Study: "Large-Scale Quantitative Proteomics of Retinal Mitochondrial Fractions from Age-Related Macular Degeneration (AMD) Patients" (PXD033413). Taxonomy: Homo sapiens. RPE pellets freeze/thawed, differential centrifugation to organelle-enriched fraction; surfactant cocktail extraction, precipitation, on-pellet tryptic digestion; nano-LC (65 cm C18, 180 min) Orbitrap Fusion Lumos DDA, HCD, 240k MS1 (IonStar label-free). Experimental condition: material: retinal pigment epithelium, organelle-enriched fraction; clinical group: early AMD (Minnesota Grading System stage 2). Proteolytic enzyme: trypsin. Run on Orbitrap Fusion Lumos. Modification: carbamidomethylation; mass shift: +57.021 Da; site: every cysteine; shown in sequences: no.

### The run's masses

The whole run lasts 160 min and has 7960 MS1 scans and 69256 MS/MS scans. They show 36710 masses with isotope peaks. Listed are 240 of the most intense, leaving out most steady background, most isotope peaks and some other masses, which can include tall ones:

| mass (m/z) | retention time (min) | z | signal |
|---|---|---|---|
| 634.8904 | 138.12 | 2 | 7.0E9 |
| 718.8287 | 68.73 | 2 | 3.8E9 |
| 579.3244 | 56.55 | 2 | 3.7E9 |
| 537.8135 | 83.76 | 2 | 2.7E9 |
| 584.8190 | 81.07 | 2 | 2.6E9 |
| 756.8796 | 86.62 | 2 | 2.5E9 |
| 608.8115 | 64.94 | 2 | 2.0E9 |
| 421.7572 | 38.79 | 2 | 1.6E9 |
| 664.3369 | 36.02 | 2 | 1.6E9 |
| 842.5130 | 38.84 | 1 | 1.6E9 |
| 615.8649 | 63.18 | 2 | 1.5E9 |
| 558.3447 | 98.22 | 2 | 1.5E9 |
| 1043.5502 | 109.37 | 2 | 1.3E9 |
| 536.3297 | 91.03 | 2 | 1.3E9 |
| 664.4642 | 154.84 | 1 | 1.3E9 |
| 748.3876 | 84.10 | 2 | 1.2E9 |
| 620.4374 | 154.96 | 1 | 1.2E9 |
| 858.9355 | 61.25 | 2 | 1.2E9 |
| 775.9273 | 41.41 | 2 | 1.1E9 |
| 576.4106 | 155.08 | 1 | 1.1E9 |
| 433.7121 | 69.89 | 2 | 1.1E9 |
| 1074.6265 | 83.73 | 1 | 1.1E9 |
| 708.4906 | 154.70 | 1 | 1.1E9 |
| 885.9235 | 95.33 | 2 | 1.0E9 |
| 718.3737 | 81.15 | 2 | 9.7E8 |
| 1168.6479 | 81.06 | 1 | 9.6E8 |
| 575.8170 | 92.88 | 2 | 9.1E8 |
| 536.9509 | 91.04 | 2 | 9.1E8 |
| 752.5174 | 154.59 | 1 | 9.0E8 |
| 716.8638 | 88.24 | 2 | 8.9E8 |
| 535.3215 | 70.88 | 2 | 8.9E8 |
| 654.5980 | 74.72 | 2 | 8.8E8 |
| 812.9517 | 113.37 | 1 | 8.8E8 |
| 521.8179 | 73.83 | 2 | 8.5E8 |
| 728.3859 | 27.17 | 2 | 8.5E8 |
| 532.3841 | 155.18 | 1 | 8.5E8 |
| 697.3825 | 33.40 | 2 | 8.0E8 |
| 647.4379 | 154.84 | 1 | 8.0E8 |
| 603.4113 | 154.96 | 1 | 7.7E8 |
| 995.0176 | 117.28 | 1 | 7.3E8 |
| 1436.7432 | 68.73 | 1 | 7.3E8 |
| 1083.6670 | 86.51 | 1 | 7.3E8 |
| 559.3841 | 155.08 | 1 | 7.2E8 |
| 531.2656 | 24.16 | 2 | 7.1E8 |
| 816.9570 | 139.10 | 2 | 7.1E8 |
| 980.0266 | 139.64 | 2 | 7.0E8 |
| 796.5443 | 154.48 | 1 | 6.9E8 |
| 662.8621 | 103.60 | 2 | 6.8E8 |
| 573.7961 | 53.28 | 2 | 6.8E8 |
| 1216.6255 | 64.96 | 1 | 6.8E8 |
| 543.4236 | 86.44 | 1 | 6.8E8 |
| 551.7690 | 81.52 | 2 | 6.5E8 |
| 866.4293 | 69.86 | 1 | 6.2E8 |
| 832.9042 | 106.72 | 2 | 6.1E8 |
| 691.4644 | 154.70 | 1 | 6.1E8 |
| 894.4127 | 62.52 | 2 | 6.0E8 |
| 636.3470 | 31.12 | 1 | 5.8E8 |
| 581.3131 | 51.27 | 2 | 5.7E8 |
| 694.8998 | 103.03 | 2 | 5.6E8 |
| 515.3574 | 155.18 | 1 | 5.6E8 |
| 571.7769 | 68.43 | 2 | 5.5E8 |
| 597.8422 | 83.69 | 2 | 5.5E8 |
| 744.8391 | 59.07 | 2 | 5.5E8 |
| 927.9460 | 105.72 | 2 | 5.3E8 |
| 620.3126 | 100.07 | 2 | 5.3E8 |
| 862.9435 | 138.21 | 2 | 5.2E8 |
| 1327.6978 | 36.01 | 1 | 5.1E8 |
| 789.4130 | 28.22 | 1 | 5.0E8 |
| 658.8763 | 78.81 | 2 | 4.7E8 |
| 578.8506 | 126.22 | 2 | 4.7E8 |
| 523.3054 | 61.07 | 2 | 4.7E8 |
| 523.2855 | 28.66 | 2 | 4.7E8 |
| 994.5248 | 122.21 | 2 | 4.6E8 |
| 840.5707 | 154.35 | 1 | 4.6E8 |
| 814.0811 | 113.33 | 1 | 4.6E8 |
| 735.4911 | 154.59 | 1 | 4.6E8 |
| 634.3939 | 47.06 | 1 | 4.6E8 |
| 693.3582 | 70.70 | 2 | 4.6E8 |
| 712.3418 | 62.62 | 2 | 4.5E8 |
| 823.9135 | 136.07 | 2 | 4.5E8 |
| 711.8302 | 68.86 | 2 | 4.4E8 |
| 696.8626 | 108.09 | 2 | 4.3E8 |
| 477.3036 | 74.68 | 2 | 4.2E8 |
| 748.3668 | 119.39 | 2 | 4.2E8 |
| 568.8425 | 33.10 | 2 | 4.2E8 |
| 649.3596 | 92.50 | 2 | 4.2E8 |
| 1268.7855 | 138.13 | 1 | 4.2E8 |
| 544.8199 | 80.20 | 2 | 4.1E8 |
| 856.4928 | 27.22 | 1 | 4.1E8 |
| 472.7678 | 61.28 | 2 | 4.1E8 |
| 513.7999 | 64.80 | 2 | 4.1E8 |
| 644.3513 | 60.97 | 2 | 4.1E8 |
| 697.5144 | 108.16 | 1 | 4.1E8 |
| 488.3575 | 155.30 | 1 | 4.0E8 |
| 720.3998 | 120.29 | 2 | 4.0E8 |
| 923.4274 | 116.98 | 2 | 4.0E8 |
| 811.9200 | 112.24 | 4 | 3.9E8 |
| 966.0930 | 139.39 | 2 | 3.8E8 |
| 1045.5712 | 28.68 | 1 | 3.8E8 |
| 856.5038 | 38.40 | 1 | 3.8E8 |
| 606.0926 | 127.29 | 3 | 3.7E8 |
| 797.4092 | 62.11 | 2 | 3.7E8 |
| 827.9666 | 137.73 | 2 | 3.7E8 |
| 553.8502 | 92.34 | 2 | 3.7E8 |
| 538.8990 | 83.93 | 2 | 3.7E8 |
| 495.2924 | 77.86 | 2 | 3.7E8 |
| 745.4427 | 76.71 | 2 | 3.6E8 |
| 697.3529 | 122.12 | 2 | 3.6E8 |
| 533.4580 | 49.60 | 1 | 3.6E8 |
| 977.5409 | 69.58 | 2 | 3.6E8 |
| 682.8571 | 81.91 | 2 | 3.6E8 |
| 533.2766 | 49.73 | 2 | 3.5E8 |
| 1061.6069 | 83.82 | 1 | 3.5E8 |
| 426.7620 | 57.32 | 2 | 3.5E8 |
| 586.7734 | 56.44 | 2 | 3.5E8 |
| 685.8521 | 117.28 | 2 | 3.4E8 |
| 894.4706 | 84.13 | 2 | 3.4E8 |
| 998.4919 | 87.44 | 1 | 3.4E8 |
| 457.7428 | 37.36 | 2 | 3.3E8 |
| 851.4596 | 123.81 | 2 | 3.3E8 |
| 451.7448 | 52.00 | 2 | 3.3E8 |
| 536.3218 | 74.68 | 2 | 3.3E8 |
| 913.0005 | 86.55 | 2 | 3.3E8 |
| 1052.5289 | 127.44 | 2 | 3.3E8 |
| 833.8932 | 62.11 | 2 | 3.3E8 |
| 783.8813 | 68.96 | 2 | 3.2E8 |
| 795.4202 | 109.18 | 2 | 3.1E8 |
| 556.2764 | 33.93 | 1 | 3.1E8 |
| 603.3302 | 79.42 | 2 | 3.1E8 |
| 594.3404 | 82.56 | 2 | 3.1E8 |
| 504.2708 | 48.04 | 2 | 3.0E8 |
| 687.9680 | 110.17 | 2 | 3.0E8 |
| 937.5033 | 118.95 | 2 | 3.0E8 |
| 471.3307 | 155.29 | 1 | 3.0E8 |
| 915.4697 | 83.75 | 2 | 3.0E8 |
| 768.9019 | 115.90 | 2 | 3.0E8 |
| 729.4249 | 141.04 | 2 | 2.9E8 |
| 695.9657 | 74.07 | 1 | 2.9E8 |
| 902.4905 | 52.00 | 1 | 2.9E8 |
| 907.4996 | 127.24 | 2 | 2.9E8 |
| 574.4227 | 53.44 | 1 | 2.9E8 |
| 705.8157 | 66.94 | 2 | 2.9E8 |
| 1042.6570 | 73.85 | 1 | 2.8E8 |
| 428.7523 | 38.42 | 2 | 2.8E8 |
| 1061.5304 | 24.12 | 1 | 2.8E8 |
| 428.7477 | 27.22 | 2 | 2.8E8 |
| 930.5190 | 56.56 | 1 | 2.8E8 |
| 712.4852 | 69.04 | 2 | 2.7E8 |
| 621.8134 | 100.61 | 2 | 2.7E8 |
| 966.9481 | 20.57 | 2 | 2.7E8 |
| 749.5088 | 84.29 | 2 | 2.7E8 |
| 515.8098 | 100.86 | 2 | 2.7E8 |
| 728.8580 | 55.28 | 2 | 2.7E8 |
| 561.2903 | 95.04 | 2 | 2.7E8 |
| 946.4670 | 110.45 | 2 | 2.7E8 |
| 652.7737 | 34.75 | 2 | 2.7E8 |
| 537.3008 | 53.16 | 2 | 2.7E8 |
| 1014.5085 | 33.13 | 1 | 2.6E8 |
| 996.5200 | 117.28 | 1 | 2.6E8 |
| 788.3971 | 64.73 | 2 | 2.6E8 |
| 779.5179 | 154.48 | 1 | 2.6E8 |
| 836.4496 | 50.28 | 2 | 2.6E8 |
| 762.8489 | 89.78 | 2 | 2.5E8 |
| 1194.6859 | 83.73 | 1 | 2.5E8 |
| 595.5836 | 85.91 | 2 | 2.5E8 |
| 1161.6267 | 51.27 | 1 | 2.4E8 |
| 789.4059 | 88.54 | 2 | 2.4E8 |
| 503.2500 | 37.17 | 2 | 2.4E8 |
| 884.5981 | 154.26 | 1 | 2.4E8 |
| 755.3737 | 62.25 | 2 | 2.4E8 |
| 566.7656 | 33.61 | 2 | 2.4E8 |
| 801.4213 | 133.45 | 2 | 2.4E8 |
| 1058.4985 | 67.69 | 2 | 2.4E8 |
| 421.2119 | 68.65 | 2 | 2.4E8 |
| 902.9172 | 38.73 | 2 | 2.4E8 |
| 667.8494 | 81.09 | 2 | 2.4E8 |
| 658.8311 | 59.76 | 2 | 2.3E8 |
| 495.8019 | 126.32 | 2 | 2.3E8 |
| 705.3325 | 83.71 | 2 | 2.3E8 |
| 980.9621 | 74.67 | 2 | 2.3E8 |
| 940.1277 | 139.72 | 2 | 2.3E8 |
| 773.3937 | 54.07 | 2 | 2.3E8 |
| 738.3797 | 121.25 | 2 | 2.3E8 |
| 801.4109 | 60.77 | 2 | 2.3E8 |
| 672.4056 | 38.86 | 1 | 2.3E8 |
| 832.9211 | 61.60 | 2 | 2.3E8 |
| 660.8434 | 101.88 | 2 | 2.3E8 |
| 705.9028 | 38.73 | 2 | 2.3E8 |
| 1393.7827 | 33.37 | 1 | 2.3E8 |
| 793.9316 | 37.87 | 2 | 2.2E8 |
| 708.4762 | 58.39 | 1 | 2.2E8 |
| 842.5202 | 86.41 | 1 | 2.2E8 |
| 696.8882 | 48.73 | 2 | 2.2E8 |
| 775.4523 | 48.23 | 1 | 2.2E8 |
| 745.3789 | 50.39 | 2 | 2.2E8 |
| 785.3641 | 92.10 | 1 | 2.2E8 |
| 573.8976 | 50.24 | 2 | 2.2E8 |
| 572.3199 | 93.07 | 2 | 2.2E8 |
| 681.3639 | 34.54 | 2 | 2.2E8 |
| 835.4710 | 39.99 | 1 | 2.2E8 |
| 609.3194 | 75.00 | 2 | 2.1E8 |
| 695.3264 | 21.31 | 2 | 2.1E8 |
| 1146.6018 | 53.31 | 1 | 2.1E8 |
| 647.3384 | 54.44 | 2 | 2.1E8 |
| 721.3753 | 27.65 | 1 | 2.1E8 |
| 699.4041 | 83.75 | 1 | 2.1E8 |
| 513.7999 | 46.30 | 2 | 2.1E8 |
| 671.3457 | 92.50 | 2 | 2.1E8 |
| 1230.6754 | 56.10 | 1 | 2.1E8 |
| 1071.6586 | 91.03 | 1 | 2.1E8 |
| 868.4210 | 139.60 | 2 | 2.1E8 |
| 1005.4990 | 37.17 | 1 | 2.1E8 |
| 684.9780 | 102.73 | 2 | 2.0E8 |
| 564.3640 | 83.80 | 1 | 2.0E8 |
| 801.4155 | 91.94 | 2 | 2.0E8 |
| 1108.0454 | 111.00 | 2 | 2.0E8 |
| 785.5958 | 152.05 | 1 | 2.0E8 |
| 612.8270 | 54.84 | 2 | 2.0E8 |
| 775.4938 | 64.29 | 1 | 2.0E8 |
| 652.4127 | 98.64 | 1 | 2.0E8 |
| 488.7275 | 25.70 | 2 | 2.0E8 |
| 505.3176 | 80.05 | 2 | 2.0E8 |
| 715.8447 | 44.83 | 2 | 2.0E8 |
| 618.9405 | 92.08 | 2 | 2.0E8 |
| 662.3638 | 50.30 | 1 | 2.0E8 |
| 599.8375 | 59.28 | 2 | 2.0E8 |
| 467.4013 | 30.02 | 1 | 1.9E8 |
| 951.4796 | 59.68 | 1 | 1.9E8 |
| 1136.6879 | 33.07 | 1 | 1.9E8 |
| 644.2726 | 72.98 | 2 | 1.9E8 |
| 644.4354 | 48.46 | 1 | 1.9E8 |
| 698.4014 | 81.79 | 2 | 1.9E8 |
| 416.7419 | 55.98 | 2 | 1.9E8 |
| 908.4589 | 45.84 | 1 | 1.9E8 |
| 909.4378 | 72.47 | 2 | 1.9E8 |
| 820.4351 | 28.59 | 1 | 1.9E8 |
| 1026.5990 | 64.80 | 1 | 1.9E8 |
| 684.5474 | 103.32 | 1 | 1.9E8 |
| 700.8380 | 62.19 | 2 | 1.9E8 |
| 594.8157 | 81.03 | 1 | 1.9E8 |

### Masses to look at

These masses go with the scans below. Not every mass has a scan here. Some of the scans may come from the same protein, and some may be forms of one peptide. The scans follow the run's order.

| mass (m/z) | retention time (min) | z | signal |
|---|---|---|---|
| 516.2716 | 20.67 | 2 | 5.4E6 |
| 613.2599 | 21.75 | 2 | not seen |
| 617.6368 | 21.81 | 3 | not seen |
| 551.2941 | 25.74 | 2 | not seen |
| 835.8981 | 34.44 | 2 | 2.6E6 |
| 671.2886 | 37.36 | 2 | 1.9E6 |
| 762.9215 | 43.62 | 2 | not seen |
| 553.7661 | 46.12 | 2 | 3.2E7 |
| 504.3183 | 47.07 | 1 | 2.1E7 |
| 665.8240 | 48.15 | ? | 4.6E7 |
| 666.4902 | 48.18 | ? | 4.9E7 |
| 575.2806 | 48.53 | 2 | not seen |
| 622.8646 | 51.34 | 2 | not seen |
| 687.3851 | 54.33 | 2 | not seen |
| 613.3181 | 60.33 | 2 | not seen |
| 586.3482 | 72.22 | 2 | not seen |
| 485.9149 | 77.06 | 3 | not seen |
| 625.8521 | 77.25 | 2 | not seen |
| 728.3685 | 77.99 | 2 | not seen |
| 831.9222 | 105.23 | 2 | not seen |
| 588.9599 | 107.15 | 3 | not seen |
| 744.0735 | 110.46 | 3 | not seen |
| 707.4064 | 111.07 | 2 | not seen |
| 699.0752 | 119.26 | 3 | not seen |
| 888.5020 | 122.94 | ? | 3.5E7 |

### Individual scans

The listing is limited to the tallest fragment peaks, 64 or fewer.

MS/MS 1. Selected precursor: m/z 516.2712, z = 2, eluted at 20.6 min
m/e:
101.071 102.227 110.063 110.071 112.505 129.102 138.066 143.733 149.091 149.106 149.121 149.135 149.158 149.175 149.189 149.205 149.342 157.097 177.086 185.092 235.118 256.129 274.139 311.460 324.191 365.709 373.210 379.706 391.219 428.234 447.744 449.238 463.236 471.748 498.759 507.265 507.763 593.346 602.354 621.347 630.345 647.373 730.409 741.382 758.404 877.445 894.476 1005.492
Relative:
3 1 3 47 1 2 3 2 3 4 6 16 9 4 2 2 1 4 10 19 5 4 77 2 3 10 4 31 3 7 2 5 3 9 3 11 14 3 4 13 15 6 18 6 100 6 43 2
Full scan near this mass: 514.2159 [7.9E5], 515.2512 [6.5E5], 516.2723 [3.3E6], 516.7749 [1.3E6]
Ion assignments:
y2 +SA 177.09
y3 +P 274.14
y9 894.48
y9++ 447.74
b2 +HP 235.12
b3 +R 391.22
b6 +PAA 630.35
b7 +Q 758.40
b7++ 379.71
b8++ +P 428.23
b9++ +S 471.75
y3-H2O 256.13
y9-NH3 877.45
b3-H2O 373.21
b7-NH3 741.38
b9-NH3++ 463.24
a6 602.35
a7 730.41
p-H2O++ 507.27
p-NH3++ 507.76
int. PS-CO 157.10
int. PS 185.09
int. PRPAAQ 621.35
immonium Q 101.07
immonium H 110.07
Candidate: HPRPAAQPSA
Reliability: secure, 99%

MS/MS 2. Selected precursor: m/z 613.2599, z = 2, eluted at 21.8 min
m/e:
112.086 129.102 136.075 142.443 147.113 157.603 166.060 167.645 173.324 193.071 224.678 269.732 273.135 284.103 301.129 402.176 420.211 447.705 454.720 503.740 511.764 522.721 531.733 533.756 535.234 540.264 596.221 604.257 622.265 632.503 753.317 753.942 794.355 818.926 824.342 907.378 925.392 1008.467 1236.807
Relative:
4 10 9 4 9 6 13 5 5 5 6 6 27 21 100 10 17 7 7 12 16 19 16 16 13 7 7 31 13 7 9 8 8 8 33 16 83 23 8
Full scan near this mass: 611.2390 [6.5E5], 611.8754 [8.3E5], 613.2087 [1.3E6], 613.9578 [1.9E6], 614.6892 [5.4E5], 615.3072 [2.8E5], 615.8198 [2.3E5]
Ion assignments:
y1 +K 147.11
y4 +GSE 420.21
y5 +D 535.23
y6 +S 622.27
y7 +M 753.32
y8 +A 824.34
y9 +T 925.39
y10++ +H 531.73
b2 +YH 301.13
b3 +T 402.18
b5 +AM 604.26
y1-H2O 129.10
y9-H2O 907.38
y10-H2O++ 522.72
a2 273.14
immonium Y 136.08
Candidate: YHTAMSDGSEK
Reliability: secure, 99%

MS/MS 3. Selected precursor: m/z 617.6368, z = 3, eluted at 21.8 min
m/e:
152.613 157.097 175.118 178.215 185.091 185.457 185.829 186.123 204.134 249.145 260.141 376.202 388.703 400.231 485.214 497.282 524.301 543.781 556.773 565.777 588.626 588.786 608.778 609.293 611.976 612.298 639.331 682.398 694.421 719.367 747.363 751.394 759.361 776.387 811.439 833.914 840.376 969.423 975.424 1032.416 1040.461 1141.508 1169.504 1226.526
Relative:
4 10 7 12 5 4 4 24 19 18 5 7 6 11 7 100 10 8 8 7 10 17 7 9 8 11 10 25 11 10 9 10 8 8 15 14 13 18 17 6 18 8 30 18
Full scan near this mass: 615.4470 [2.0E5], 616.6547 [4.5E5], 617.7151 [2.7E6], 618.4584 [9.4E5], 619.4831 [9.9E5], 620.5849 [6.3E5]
Ion assignments:
y1 +R 175.12
y3 +PQ 400.23
y4 +P 497.28
y4++ 249.15
y6 +GK 682.40
y7 +E 811.44
y15++ 833.91
y16+++ +P 588.63
b2 +SP 185.09
b8 840.38
b9 +E 969.42
b9++ 485.21
b10 +A 1040.46
b11 +E 1169.50
b12 +G 1226.53
a2 157.10
a11 1141.51
int. GK 186.12
Candidate: SPGTRPEDEAEGKPPQR
Reliability: secure, 99%

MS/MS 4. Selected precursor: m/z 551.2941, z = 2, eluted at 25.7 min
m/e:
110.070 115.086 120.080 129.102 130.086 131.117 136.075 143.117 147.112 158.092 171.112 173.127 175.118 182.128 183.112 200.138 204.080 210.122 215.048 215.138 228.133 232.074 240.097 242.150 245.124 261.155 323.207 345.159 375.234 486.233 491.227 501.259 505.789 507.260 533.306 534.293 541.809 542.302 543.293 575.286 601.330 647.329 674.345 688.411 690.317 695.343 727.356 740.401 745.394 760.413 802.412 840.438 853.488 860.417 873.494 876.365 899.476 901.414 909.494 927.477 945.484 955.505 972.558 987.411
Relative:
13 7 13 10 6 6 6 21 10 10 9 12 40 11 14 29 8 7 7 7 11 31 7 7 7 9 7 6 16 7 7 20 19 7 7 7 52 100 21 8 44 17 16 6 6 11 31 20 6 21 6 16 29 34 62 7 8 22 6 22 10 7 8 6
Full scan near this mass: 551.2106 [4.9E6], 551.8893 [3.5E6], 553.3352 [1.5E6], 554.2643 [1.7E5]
Ion assignments:
y1 +R 175.12
y3 +IS 375.23
y5 +PE 601.33
b2 +AC 232.07
b3 +I 345.16
b4 +R 501.26
b6 +PE 727.36
b7 +I 840.44
b8 +S 927.48
y1-NH3 158.09
y2-NH3 245.12
y6-NH3 740.40
y7-NH3 853.49
y8-NH3++ 507.26
a2 204.08
a8 899.48
Candidate: ACIRPEISR
Reliability: secure, 99%

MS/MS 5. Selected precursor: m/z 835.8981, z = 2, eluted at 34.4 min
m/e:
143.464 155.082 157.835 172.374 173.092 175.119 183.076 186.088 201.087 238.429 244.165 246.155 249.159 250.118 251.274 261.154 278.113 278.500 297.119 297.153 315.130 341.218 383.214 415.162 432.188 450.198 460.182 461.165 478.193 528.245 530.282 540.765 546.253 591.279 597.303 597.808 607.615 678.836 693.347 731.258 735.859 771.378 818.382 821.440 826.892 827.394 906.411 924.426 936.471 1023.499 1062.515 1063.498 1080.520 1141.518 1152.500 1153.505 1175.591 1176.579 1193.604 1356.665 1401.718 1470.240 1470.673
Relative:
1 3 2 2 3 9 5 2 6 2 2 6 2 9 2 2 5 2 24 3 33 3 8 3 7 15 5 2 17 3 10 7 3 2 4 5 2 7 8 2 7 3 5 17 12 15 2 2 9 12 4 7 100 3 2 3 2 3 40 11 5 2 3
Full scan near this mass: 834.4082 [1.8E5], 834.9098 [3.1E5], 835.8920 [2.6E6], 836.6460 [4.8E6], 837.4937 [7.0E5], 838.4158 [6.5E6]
Ion assignments:
y1 +R 175.12
y2 +A 246.16
y3 +H 383.21
y4 +F 530.28
y5 +Y 693.35
y6 +K 821.44
y7 +D 936.47
y8 +S 1023.50
y9 +G 1080.52
y9++ 540.77
y10 +I 1193.60
y10++ 597.30
y11 +Y 1356.67
y11++ 678.84
y12++ +N 735.86
y13++ +A 771.38
b2 +EA 201.09
b3 +N 315.13
b4 +Y 478.19
b5 +I 591.28
b10 1141.52
y9-H2O 1062.52
y9-NH3 1063.50
y10-H2O 1175.59
y10-NH3 1176.58
b2-H2O 183.08
b3-H2O 297.12
b4-H2O 460.18
b4-NH3 461.17
a2 173.09
a4 450.20
p-H2O++ 826.89
int. AN 186.09
int. NY-CO 250.12
int. NY 278.11
y10++ iso1 597.81
p-H2O++ iso1 827.39
Candidate: EANYIGSDKYFHAR
Reliability: secure, 99%

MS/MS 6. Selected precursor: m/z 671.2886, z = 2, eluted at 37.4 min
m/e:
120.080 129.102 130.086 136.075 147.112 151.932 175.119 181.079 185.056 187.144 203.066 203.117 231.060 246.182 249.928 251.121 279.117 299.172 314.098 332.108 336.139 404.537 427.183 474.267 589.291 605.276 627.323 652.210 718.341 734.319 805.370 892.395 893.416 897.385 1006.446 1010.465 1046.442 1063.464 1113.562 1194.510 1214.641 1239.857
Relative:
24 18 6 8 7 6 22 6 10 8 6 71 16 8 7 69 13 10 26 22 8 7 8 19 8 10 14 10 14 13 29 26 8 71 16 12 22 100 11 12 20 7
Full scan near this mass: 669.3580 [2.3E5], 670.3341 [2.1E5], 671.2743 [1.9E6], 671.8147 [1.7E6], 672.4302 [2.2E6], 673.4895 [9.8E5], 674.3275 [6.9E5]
Ion assignments:
y1 +R 175.12
y4 +ALD 474.27
y5 +D 589.29
y6 +E 718.34
y7 +S 805.37
y8 +S 892.40
y9 +N 1006.45
y10 +G 1063.46
y11 +M 1194.51
b2 +FM 279.12
b3 +G 336.14
y10-NH3 1046.44
a2 251.12
int. SED-H2O 314.10
int. SED 332.11
immonium F 120.08
Candidate: FMGNSSEDALDR
Reliability: secure, 99%

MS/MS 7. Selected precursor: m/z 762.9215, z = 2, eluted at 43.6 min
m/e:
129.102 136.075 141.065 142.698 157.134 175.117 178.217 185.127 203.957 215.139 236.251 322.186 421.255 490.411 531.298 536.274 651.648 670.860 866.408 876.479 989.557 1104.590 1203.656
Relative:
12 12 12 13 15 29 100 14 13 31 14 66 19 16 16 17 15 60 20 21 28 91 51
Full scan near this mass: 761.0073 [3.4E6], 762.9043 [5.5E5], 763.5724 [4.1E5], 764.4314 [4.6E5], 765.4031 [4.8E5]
Ion assignments:
y1 +R 175.12
y7 876.48
y8 +L 989.56
y9 +D 1104.59
y10 +V 1203.66
y11++ +H 670.86
b2 +AL 185.13
b3 +H 322.19
b4 +V 421.26
b5 +D 536.27
a2 157.13
Candidate: ALHVDLSHNLIHR
Reliability: secure, 99%

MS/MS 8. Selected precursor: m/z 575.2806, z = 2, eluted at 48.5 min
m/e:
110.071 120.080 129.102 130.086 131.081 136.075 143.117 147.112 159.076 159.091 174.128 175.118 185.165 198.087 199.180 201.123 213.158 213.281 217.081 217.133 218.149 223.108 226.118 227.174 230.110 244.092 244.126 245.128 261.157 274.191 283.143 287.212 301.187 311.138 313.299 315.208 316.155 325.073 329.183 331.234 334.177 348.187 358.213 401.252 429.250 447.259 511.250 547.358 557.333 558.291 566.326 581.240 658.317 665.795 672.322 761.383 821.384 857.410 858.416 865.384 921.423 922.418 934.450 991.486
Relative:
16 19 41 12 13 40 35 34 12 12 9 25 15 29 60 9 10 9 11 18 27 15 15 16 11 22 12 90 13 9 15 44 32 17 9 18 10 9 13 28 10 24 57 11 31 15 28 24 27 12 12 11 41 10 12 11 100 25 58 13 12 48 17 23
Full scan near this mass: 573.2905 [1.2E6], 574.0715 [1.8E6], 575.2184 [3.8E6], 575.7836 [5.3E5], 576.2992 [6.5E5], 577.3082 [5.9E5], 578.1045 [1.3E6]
Ion assignments:
y1 +K 147.11
y2 +N 261.16
y3 +S 348.19
y4 +Y 511.25
y5 +F 658.32
y6 +Y 821.38
y8 +GI 991.49
b2 +AS 159.08
b4 +GI 329.18
y1-H2O 129.10
y1-NH3 130.09
y2-NH3 244.13
b3-H2O 198.09
a2 131.08
a4 301.19
int. GIY 334.18
immonium F 120.08
immonium Y 136.08
Candidate: ASGIYFYSNK
Reliability: secure, 99%

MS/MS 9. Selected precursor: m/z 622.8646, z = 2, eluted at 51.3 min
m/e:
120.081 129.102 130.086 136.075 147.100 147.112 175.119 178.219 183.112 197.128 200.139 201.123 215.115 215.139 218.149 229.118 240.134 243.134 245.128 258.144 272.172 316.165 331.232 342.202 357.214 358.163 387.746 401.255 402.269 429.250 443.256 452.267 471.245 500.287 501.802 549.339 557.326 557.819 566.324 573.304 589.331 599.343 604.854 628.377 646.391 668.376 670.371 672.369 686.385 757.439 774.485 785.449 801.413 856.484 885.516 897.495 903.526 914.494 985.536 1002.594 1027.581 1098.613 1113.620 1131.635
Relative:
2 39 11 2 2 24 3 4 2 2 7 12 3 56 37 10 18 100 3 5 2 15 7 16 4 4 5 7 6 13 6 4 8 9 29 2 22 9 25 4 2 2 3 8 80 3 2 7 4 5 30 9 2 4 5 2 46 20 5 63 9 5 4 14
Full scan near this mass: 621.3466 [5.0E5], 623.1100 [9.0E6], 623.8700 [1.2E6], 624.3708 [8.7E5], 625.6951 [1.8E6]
Ion assignments:
y1 +K 147.11
y2 +A 218.15
y3 +I 331.23
y4 +A 402.27
y5 +F 549.34
y6 +P 646.39
y7 +K 774.49
y7++ 387.75
y8 +E 903.53
y8++ 452.27
y9 +V 1002.59
y9++ 501.80
y10 +E 1131.64
y10++ 566.32
b2 +IE 243.13
b3 +V 342.20
b4 +E 471.25
b5 +K 599.34
b8 +PFA 914.49
b9 +I 1027.58
b10 +A 1098.61
y1-H2O 129.10
y1-NH3 130.09
y2-H2O 200.14
y2-NH3 201.12
y8-H2O 885.52
y8-H2O++ 443.26
y10-H2O 1113.62
a2 215.14
int. EV 229.12
int. EK-H2O 240.13
int. PF 245.13
int. EK 258.14
int. PFA 316.17
int. VEK 357.21
int. EVE 358.16
int. PFAI 429.25
int. PFAIA 500.29
immonium F 120.08
Candidate: IEVEKPFAIAK
Reliability: secure, 99%

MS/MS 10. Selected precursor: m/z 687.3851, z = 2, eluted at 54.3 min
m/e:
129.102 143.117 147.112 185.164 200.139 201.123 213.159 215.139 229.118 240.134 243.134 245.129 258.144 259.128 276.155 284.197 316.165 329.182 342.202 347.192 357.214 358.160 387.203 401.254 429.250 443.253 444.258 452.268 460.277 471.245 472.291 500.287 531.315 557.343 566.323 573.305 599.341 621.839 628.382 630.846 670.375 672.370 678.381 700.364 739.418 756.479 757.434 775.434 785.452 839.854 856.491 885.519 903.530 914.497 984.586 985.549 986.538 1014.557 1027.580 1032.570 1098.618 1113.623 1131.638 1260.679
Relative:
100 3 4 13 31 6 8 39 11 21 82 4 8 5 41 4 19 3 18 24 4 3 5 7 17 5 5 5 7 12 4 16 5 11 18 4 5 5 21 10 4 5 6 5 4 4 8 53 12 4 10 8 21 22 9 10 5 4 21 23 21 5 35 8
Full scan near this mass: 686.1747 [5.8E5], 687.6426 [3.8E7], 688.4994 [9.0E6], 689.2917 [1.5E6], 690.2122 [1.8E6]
Compared with scan 9, this peptide measures about 129.04 Da heavier. Shared peaks include scan 9's b2, b3, b4, b5, b8, b9 and b10. Moved by the same mass: that scan's y1 to 276.16 (y2 here), y2 to 347.19 (y3 here), y3 to 460.28 (y4 here), y4 to 531.32 (y5 here), y5 to 678.38 (y6 here).
Ion assignments:
y2 +KE 276.16
y3 +A 347.19
y4 +I 460.28
y5 +A 531.32
y6 +F 678.38
y7 +P 775.43
y8 +K 903.53
y8++ 452.27
y9 +E 1032.57
y10 +V 1131.64
y10++ 566.32
y11 +E 1260.68
y11++ 630.85
b2 +IE 243.13
b3 +V 342.20
b4 +E 471.25
b5 +K 599.34
b8 +PFA 914.50
b9 +I 1027.58
b10 +A 1098.62
y2-H2O 258.14
y2-NH3 259.13
y3-H2O 329.18
y4-NH3 443.25
y8-H2O 885.52
y9-H2O 1014.56
y10-H2O 1113.62
y11-H2O++ 621.84
a2 215.14
int. AK 200.14
int. EV-CO 201.12
int. EV 229.12
int. PF 245.13
int. PFA 316.17
int. VEK 357.21
int. EVE 358.16
int. PFAI 429.25
int. KPFA 444.26
int. PFAIA 500.29
int. PFAIAK 628.38
Candidate: IEVEKPFAIAKE
Reliability: secure, 99%

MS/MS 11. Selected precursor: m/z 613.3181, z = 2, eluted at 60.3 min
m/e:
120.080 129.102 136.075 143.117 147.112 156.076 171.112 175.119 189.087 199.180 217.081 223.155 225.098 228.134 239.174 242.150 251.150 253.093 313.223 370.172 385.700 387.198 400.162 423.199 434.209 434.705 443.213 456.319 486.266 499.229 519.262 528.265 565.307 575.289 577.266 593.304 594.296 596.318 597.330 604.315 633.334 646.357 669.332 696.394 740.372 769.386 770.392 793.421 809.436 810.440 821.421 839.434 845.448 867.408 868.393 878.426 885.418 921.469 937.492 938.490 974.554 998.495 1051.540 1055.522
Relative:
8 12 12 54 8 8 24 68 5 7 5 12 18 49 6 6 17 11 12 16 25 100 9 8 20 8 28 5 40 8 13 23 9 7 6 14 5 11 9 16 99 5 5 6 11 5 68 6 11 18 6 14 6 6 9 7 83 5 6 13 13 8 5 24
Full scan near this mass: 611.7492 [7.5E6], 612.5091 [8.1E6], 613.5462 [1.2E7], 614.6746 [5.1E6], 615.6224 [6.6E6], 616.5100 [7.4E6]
Ion assignments: no assignments
Candidate: none found

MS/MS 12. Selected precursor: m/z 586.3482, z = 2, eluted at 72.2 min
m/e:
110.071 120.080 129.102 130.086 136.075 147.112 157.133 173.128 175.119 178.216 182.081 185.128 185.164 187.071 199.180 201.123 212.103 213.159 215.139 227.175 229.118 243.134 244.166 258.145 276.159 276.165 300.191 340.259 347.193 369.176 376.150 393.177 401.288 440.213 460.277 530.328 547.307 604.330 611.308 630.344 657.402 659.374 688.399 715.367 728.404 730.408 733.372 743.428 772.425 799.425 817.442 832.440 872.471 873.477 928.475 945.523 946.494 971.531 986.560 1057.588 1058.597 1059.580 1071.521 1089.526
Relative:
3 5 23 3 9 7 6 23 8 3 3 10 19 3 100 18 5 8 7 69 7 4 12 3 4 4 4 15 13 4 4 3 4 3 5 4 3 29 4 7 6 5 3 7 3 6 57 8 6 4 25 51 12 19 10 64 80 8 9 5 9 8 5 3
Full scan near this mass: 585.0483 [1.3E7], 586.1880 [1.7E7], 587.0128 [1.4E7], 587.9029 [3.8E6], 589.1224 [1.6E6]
Ion assignments:
y1 +K 147.11
y3 +AE 347.19
y4 +I 460.28
y5 +S 547.31
y6 +G 604.33
y7 +E 733.37
y8 +V 832.44
y9 +L 945.52
b2 +LL 227.18
b3 +L 340.26
y1-H2O 129.10
y1-NH3 130.09
y2-H2O 258.15
y7-H2O 715.37
a2 199.18
int. IA-CO 157.13
int. SI-CO 173.13
int. IA 185.13
int. LV-CO 185.16
int. EG 187.07
int. SI 201.12
int. LV 213.16
int. VE 229.12
Candidate: LLLVEGSIAEK
Reliability: secure, 99%
Further peaks fit a co-eluting peptide: LIESAEELIR (2+), giving y1 175.12, y3 401.29, y4 530.33, y5 659.37, y6 730.41, y7 817.44

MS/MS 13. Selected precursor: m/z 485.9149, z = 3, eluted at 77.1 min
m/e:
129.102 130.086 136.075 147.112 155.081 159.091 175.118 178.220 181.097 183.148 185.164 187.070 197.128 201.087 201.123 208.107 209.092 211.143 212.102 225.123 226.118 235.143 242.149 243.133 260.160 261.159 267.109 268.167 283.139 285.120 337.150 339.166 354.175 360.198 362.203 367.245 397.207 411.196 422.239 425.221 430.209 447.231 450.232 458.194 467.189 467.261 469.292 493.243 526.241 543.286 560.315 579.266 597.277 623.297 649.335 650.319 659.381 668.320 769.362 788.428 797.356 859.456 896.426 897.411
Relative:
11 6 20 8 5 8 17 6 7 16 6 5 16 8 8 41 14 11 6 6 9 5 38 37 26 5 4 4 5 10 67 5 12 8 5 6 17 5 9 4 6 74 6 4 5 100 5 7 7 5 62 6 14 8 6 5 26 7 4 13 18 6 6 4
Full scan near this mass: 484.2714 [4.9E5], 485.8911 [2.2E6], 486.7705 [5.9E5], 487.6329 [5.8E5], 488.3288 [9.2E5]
Ion assignments:
y1 +R 175.12
y3 +NA 360.20
y4 +S 447.23
y5 +I 560.32
y6 +V 659.38
y7 +E 788.43
y8 +A 859.46
b2 +GP 155.08
b3 +G 212.10
b6 +GAW 526.24
b7 +A 597.28
b8 +A 668.32
b9 +E 797.36
b10 +V 896.43
y4-NH3 430.21
y5-NH3 543.29
b7-H2O 579.27
a9 769.36
int. PGGA 283.14
immonium W 159.09
Candidate: GPGGAWAAEVISNAR
Reliability: secure, 99%

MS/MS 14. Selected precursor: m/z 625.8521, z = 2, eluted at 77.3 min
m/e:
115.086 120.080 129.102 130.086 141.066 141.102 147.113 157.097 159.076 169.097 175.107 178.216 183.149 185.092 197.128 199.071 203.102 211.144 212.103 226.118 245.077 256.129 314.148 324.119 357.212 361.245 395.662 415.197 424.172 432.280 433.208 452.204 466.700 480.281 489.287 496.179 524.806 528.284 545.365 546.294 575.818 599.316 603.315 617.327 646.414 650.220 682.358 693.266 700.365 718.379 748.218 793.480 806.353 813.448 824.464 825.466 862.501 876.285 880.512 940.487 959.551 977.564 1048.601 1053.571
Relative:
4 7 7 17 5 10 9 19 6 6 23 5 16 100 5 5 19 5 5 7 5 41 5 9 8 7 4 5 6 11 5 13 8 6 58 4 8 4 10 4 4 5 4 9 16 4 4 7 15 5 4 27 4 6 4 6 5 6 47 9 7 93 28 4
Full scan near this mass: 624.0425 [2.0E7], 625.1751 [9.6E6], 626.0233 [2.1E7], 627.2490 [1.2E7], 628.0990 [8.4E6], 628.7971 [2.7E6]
Ion assignments:
y1 +K 147.11
y3 +TI 361.25
y4 +A 432.28
y5 +L 545.37
y6 +T 646.41
y7 +F 793.48
y8 +S 880.51
y9 +P 977.56
y9++ 489.29
y10 +A 1048.60
y10++ 524.81
b2 +TT 203.10
y1-H2O 129.10
y1-NH3 130.09
y8-H2O 862.50
y9-H2O 959.55
y9-H2O++ 480.28
b2-H2O 185.09
b3-H2O 256.13
a2 175.11
int. AP-CO 141.10
int. AP 169.10
int. PSFT 433.21
int. PSFTL 546.29
int. PSFTLA 617.33
immonium F 120.08
Candidate: TTAPSFTLATIK
Reliability: secure, 99%

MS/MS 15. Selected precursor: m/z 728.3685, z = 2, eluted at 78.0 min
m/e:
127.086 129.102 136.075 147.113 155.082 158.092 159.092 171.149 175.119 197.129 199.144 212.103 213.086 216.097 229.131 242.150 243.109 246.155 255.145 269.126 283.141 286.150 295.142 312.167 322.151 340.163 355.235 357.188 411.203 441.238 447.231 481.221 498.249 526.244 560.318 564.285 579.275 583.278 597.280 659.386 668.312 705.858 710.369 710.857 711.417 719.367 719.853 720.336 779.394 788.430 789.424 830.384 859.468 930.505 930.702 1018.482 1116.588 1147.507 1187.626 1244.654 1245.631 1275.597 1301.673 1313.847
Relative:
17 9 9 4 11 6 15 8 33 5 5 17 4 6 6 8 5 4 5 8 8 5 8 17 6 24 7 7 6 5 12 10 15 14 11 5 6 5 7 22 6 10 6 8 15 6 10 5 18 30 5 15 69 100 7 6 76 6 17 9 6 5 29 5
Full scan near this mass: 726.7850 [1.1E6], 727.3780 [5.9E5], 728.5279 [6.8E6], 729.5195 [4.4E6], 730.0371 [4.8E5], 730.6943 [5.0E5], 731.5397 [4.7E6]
Same neutral mass as scan 13, in a different charge state. Recurring here: that scan's b7, b8, y1, y4, y5, y6, y7 and y8.
Ion assignments:
y1 +R 175.12
y2 +A 246.16
y4 +SN 447.23
y5 +I 560.32
y6 +V 659.39
y7 +E 788.43
y8 +A 859.47
y9 +A 930.51
y10 +W 1116.59
y11 +A 1187.63
y12 +G 1244.65
y13 +G 1301.67
b2 +GP 155.08
b3 +G 212.10
b4 +G 269.13
b5 +A 340.16
b6 +W 526.24
b7 +A 597.28
b8 +A 668.31
y1-NH3 158.09
y2-NH3 229.13
b5-H2O 322.15
b7-H2O 579.28
a2 127.09
a5 312.17
a6 498.25
p-H2O++ 719.37
p-NH3++ 719.85
int. PGGA 283.14
immonium W 159.09
Candidate: GPGGAWAAEVISNAR
Reliability: secure, 99%

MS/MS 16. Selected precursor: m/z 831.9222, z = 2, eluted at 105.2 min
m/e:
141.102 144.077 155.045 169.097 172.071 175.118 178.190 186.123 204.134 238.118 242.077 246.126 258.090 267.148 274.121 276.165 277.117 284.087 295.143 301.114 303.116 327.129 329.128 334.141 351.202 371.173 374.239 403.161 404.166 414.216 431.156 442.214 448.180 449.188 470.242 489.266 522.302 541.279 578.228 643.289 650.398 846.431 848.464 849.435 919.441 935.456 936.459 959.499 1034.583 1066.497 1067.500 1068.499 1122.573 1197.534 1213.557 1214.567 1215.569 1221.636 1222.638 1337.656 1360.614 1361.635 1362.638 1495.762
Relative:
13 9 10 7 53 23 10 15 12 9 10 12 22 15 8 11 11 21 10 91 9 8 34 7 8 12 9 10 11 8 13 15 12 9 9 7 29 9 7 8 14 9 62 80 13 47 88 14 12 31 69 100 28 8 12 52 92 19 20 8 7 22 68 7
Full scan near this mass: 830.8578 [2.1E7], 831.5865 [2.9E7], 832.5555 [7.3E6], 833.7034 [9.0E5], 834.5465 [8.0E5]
Ion assignments:
y2 +GK 204.13
y4 +AV 374.24
y5 +D 489.27
y9 959.50
y10 +Y 1122.57
y11 +V 1221.64
b2 +AP 169.10
b3 +C 329.13
b4 +I 442.21
b5 +V 541.28
y2-H2O 186.12
a2 141.10
a4 414.22
y11 iso1 1222.64
Candidate: APCIVYIDEIDAVGK
Reliability: probable, 90%
Further peaks fit a co-eluting peptide: NGEFFMSPNDFVTR (2+), giving b2 172.07, y1 175.12, y2 276.17, b3 301.11, b4 448.18, y4 522.30, y8 935.46, y9 1066.50

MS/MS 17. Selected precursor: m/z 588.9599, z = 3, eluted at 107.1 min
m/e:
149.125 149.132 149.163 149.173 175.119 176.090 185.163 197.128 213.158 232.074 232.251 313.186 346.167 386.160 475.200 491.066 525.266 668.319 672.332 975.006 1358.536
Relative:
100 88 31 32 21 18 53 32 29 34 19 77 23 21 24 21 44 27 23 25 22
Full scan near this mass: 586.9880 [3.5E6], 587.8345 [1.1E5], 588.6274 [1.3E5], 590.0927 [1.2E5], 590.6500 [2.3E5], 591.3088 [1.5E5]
Ion assignments: no assignments
Candidate: no reliable match

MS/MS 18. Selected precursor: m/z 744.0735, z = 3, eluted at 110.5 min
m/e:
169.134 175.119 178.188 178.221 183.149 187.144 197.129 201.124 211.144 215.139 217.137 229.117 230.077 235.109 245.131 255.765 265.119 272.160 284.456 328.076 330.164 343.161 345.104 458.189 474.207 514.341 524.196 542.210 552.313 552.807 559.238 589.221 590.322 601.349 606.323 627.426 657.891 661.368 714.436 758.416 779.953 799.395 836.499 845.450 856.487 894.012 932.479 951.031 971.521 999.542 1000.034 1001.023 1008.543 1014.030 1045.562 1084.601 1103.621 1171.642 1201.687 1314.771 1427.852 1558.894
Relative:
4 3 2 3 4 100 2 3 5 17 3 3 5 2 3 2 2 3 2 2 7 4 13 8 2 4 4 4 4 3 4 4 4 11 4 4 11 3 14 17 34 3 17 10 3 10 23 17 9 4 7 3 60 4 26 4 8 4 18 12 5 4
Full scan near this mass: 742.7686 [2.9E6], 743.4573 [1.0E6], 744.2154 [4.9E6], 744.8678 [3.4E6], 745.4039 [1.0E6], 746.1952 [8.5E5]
Ion assignments:
y5 590.32
y12 1314.77
y12++ 657.89
y13 +L 1427.85
y13++ 714.44
y18++ 1008.54
b2 +LT 215.14
b3 +G 272.16
y17-NH3++ 971.52
y18-H2O++ 999.54
y18-NH3++ 1000.03
b2-H2O 197.13
a2 187.14
int. LS 201.12
int. DL 229.12
Candidate: LTGMERDLVAIEAKLSDLQK
Reliability: probable, 90%

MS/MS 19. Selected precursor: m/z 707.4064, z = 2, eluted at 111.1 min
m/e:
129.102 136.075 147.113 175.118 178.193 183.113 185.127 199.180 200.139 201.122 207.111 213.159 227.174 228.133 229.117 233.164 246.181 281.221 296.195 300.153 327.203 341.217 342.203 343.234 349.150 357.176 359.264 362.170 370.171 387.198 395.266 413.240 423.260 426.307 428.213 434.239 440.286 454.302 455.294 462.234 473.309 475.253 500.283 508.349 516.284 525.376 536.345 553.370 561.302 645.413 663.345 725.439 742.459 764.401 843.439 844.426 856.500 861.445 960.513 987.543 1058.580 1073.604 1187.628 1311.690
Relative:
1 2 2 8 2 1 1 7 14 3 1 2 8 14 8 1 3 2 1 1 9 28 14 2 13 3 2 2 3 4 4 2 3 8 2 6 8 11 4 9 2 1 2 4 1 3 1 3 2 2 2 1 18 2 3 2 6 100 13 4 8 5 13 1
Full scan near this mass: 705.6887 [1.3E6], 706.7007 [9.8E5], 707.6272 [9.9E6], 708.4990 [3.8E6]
Ion assignments:
y1 +R 175.12
y3 +PD 387.20
y4 +I 500.28
y5 +Y 663.35
y7 +PT 861.45
y8 +V 960.51
y9 +L 1073.60
b2 +LL 227.17
b3 +N 341.22
b4 +L 454.30
b5 +V 553.37
y3-NH3 370.17
y7-H2O 843.44
y7-NH3 844.43
b5-NH3 536.35
a2 199.18
a4 426.31
a5 525.38
int. LV 213.16
int. NLV 327.20
int. PTY 362.17
int. LNLV 440.29
int. PTYI 475.25
immonium Y 136.08
Candidate: LLNLVPTYIPDR
Reliability: secure, 99%
Further peaks fit a co-eluting peptide: NLEAMNPPLFLR (2+), giving b2 228.13, b3 357.18, b4 428.21, y6 742.46, y7 856.50, y8 987.54, y9 1058.58, y10 1187.63

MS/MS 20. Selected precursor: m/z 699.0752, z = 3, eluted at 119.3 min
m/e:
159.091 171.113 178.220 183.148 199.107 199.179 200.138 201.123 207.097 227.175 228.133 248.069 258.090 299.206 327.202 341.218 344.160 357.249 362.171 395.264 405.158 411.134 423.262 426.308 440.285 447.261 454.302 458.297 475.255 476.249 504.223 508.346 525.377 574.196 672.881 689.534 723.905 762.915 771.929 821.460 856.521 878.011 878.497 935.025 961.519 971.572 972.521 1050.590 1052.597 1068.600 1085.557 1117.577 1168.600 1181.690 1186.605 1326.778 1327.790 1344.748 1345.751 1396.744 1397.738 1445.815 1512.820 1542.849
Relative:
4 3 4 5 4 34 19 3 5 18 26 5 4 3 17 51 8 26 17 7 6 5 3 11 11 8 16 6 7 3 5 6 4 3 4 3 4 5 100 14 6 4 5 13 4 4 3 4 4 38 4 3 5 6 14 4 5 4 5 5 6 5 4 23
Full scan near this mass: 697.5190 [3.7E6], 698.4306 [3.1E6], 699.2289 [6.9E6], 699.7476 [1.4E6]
Compared with scan 19, this peptide measures about 681.41 Da heavier. Shared peaks include scan 19's b2, b3 and b4. Shifted by that mass: that scan's y1 to 856.52 (y7 here), y3 to 1068.60 (y9 here), y4 to 1181.69 (y10 here), y5 to 1344.75 (y11 here), y7 to 1542.85 (y13 here).
Ion assignments:
y3 +PLK 357.25
y4 +T 458.30
y7 +REI 856.52
y9 +PD 1068.60
y10 +I 1181.69
y11 +Y 1344.75
y11++ 672.88
y12 +T 1445.82
y13 +P 1542.85
y13++ 771.93
y14++ +V 821.46
y15++ +L 878.01
y16++ +N 935.03
b2 +LL 227.18
b3 +N 341.22
b4 +L 454.30
b13++ 762.92
y4-H2O 440.29
y9-H2O 1050.59
a2 199.18
a4 426.31
int. PT-CO 171.11
int. PT 199.11
int. LN-CO 200.14
int. LN 228.13
int. NLV 327.20
int. PTY-H2O 344.16
int. PTY 362.17
int. PTYI 475.26
y11 iso1 1345.75
Candidate: LLNLVPTYIPDREITPLK
Reliability: secure, 99%

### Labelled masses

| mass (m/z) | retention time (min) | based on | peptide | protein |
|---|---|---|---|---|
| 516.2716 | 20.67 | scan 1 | HPRPAAQPSA | MTCH1 |
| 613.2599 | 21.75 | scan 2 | YHTAMSDGSEK | MYO7A |
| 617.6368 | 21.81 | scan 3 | SPGTRPEDEAEGKPPQR | SLC6A6 |
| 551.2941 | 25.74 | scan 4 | ACIRPEISR | MGAT1 |
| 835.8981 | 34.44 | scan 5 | EANYIGSDKYFHAR | SAA2 (or a close relative) |
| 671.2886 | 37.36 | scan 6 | FMGNSSEDALDR | SLC9A6 |
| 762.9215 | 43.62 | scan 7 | ALHVDLSHNLIHR | TSKU |
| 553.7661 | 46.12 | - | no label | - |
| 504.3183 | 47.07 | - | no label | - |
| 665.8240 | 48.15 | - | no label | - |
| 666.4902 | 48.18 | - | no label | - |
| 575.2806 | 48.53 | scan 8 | ASGIYFYSNK | ADCK1 |
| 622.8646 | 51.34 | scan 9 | IEVEKPFAIAK | PPIB |
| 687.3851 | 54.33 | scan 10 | IEVEKPFAIAKE | PPIB |
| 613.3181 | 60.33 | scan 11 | no label | - |
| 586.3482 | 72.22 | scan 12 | LLLVEGSIAEK | FRZB |
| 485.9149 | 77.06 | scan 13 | GPGGAWAAEVISNAR | SAA2 |
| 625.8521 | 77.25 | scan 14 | TTAPSFTLATIK | MYO7A |
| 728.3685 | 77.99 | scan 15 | GPGGAWAAEVISNAR | SAA2 |
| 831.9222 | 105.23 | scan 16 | APCIVYIDEIDAVGK | SPG7 |
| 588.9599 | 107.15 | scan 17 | no label | - |
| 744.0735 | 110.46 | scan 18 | LTGMERDLVAIEAKLSDLQK | SPTBN1 |
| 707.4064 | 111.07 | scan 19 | LLNLVPTYIPDR | MYO7A |
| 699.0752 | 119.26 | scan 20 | LLNLVPTYIPDREITPLK | MYO7A |
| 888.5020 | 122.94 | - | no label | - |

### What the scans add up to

- Scans 2, 14, 19 and 20: 4 peptides of Unconventional myosin-VIIa (MYO7A, Q13402). These scans cover residues 1057-1067, 1409-1426 and 1565-1576 of its 2215 residues.
- Scans 5, 13 and 15: 2 peptides of Serum amyloid A-2 protein (SAA2, P0DJI9). These scans cover residues 44-57 and 66-80 of its 122 residues. 1 of the peptides could also come from a close relative.
- Scans 9 and 10: 2 peptides of Peptidyl-prolyl cis-trans isomerase B (PPIB, P23284). These scans cover residues 205-216 of its 216 residues.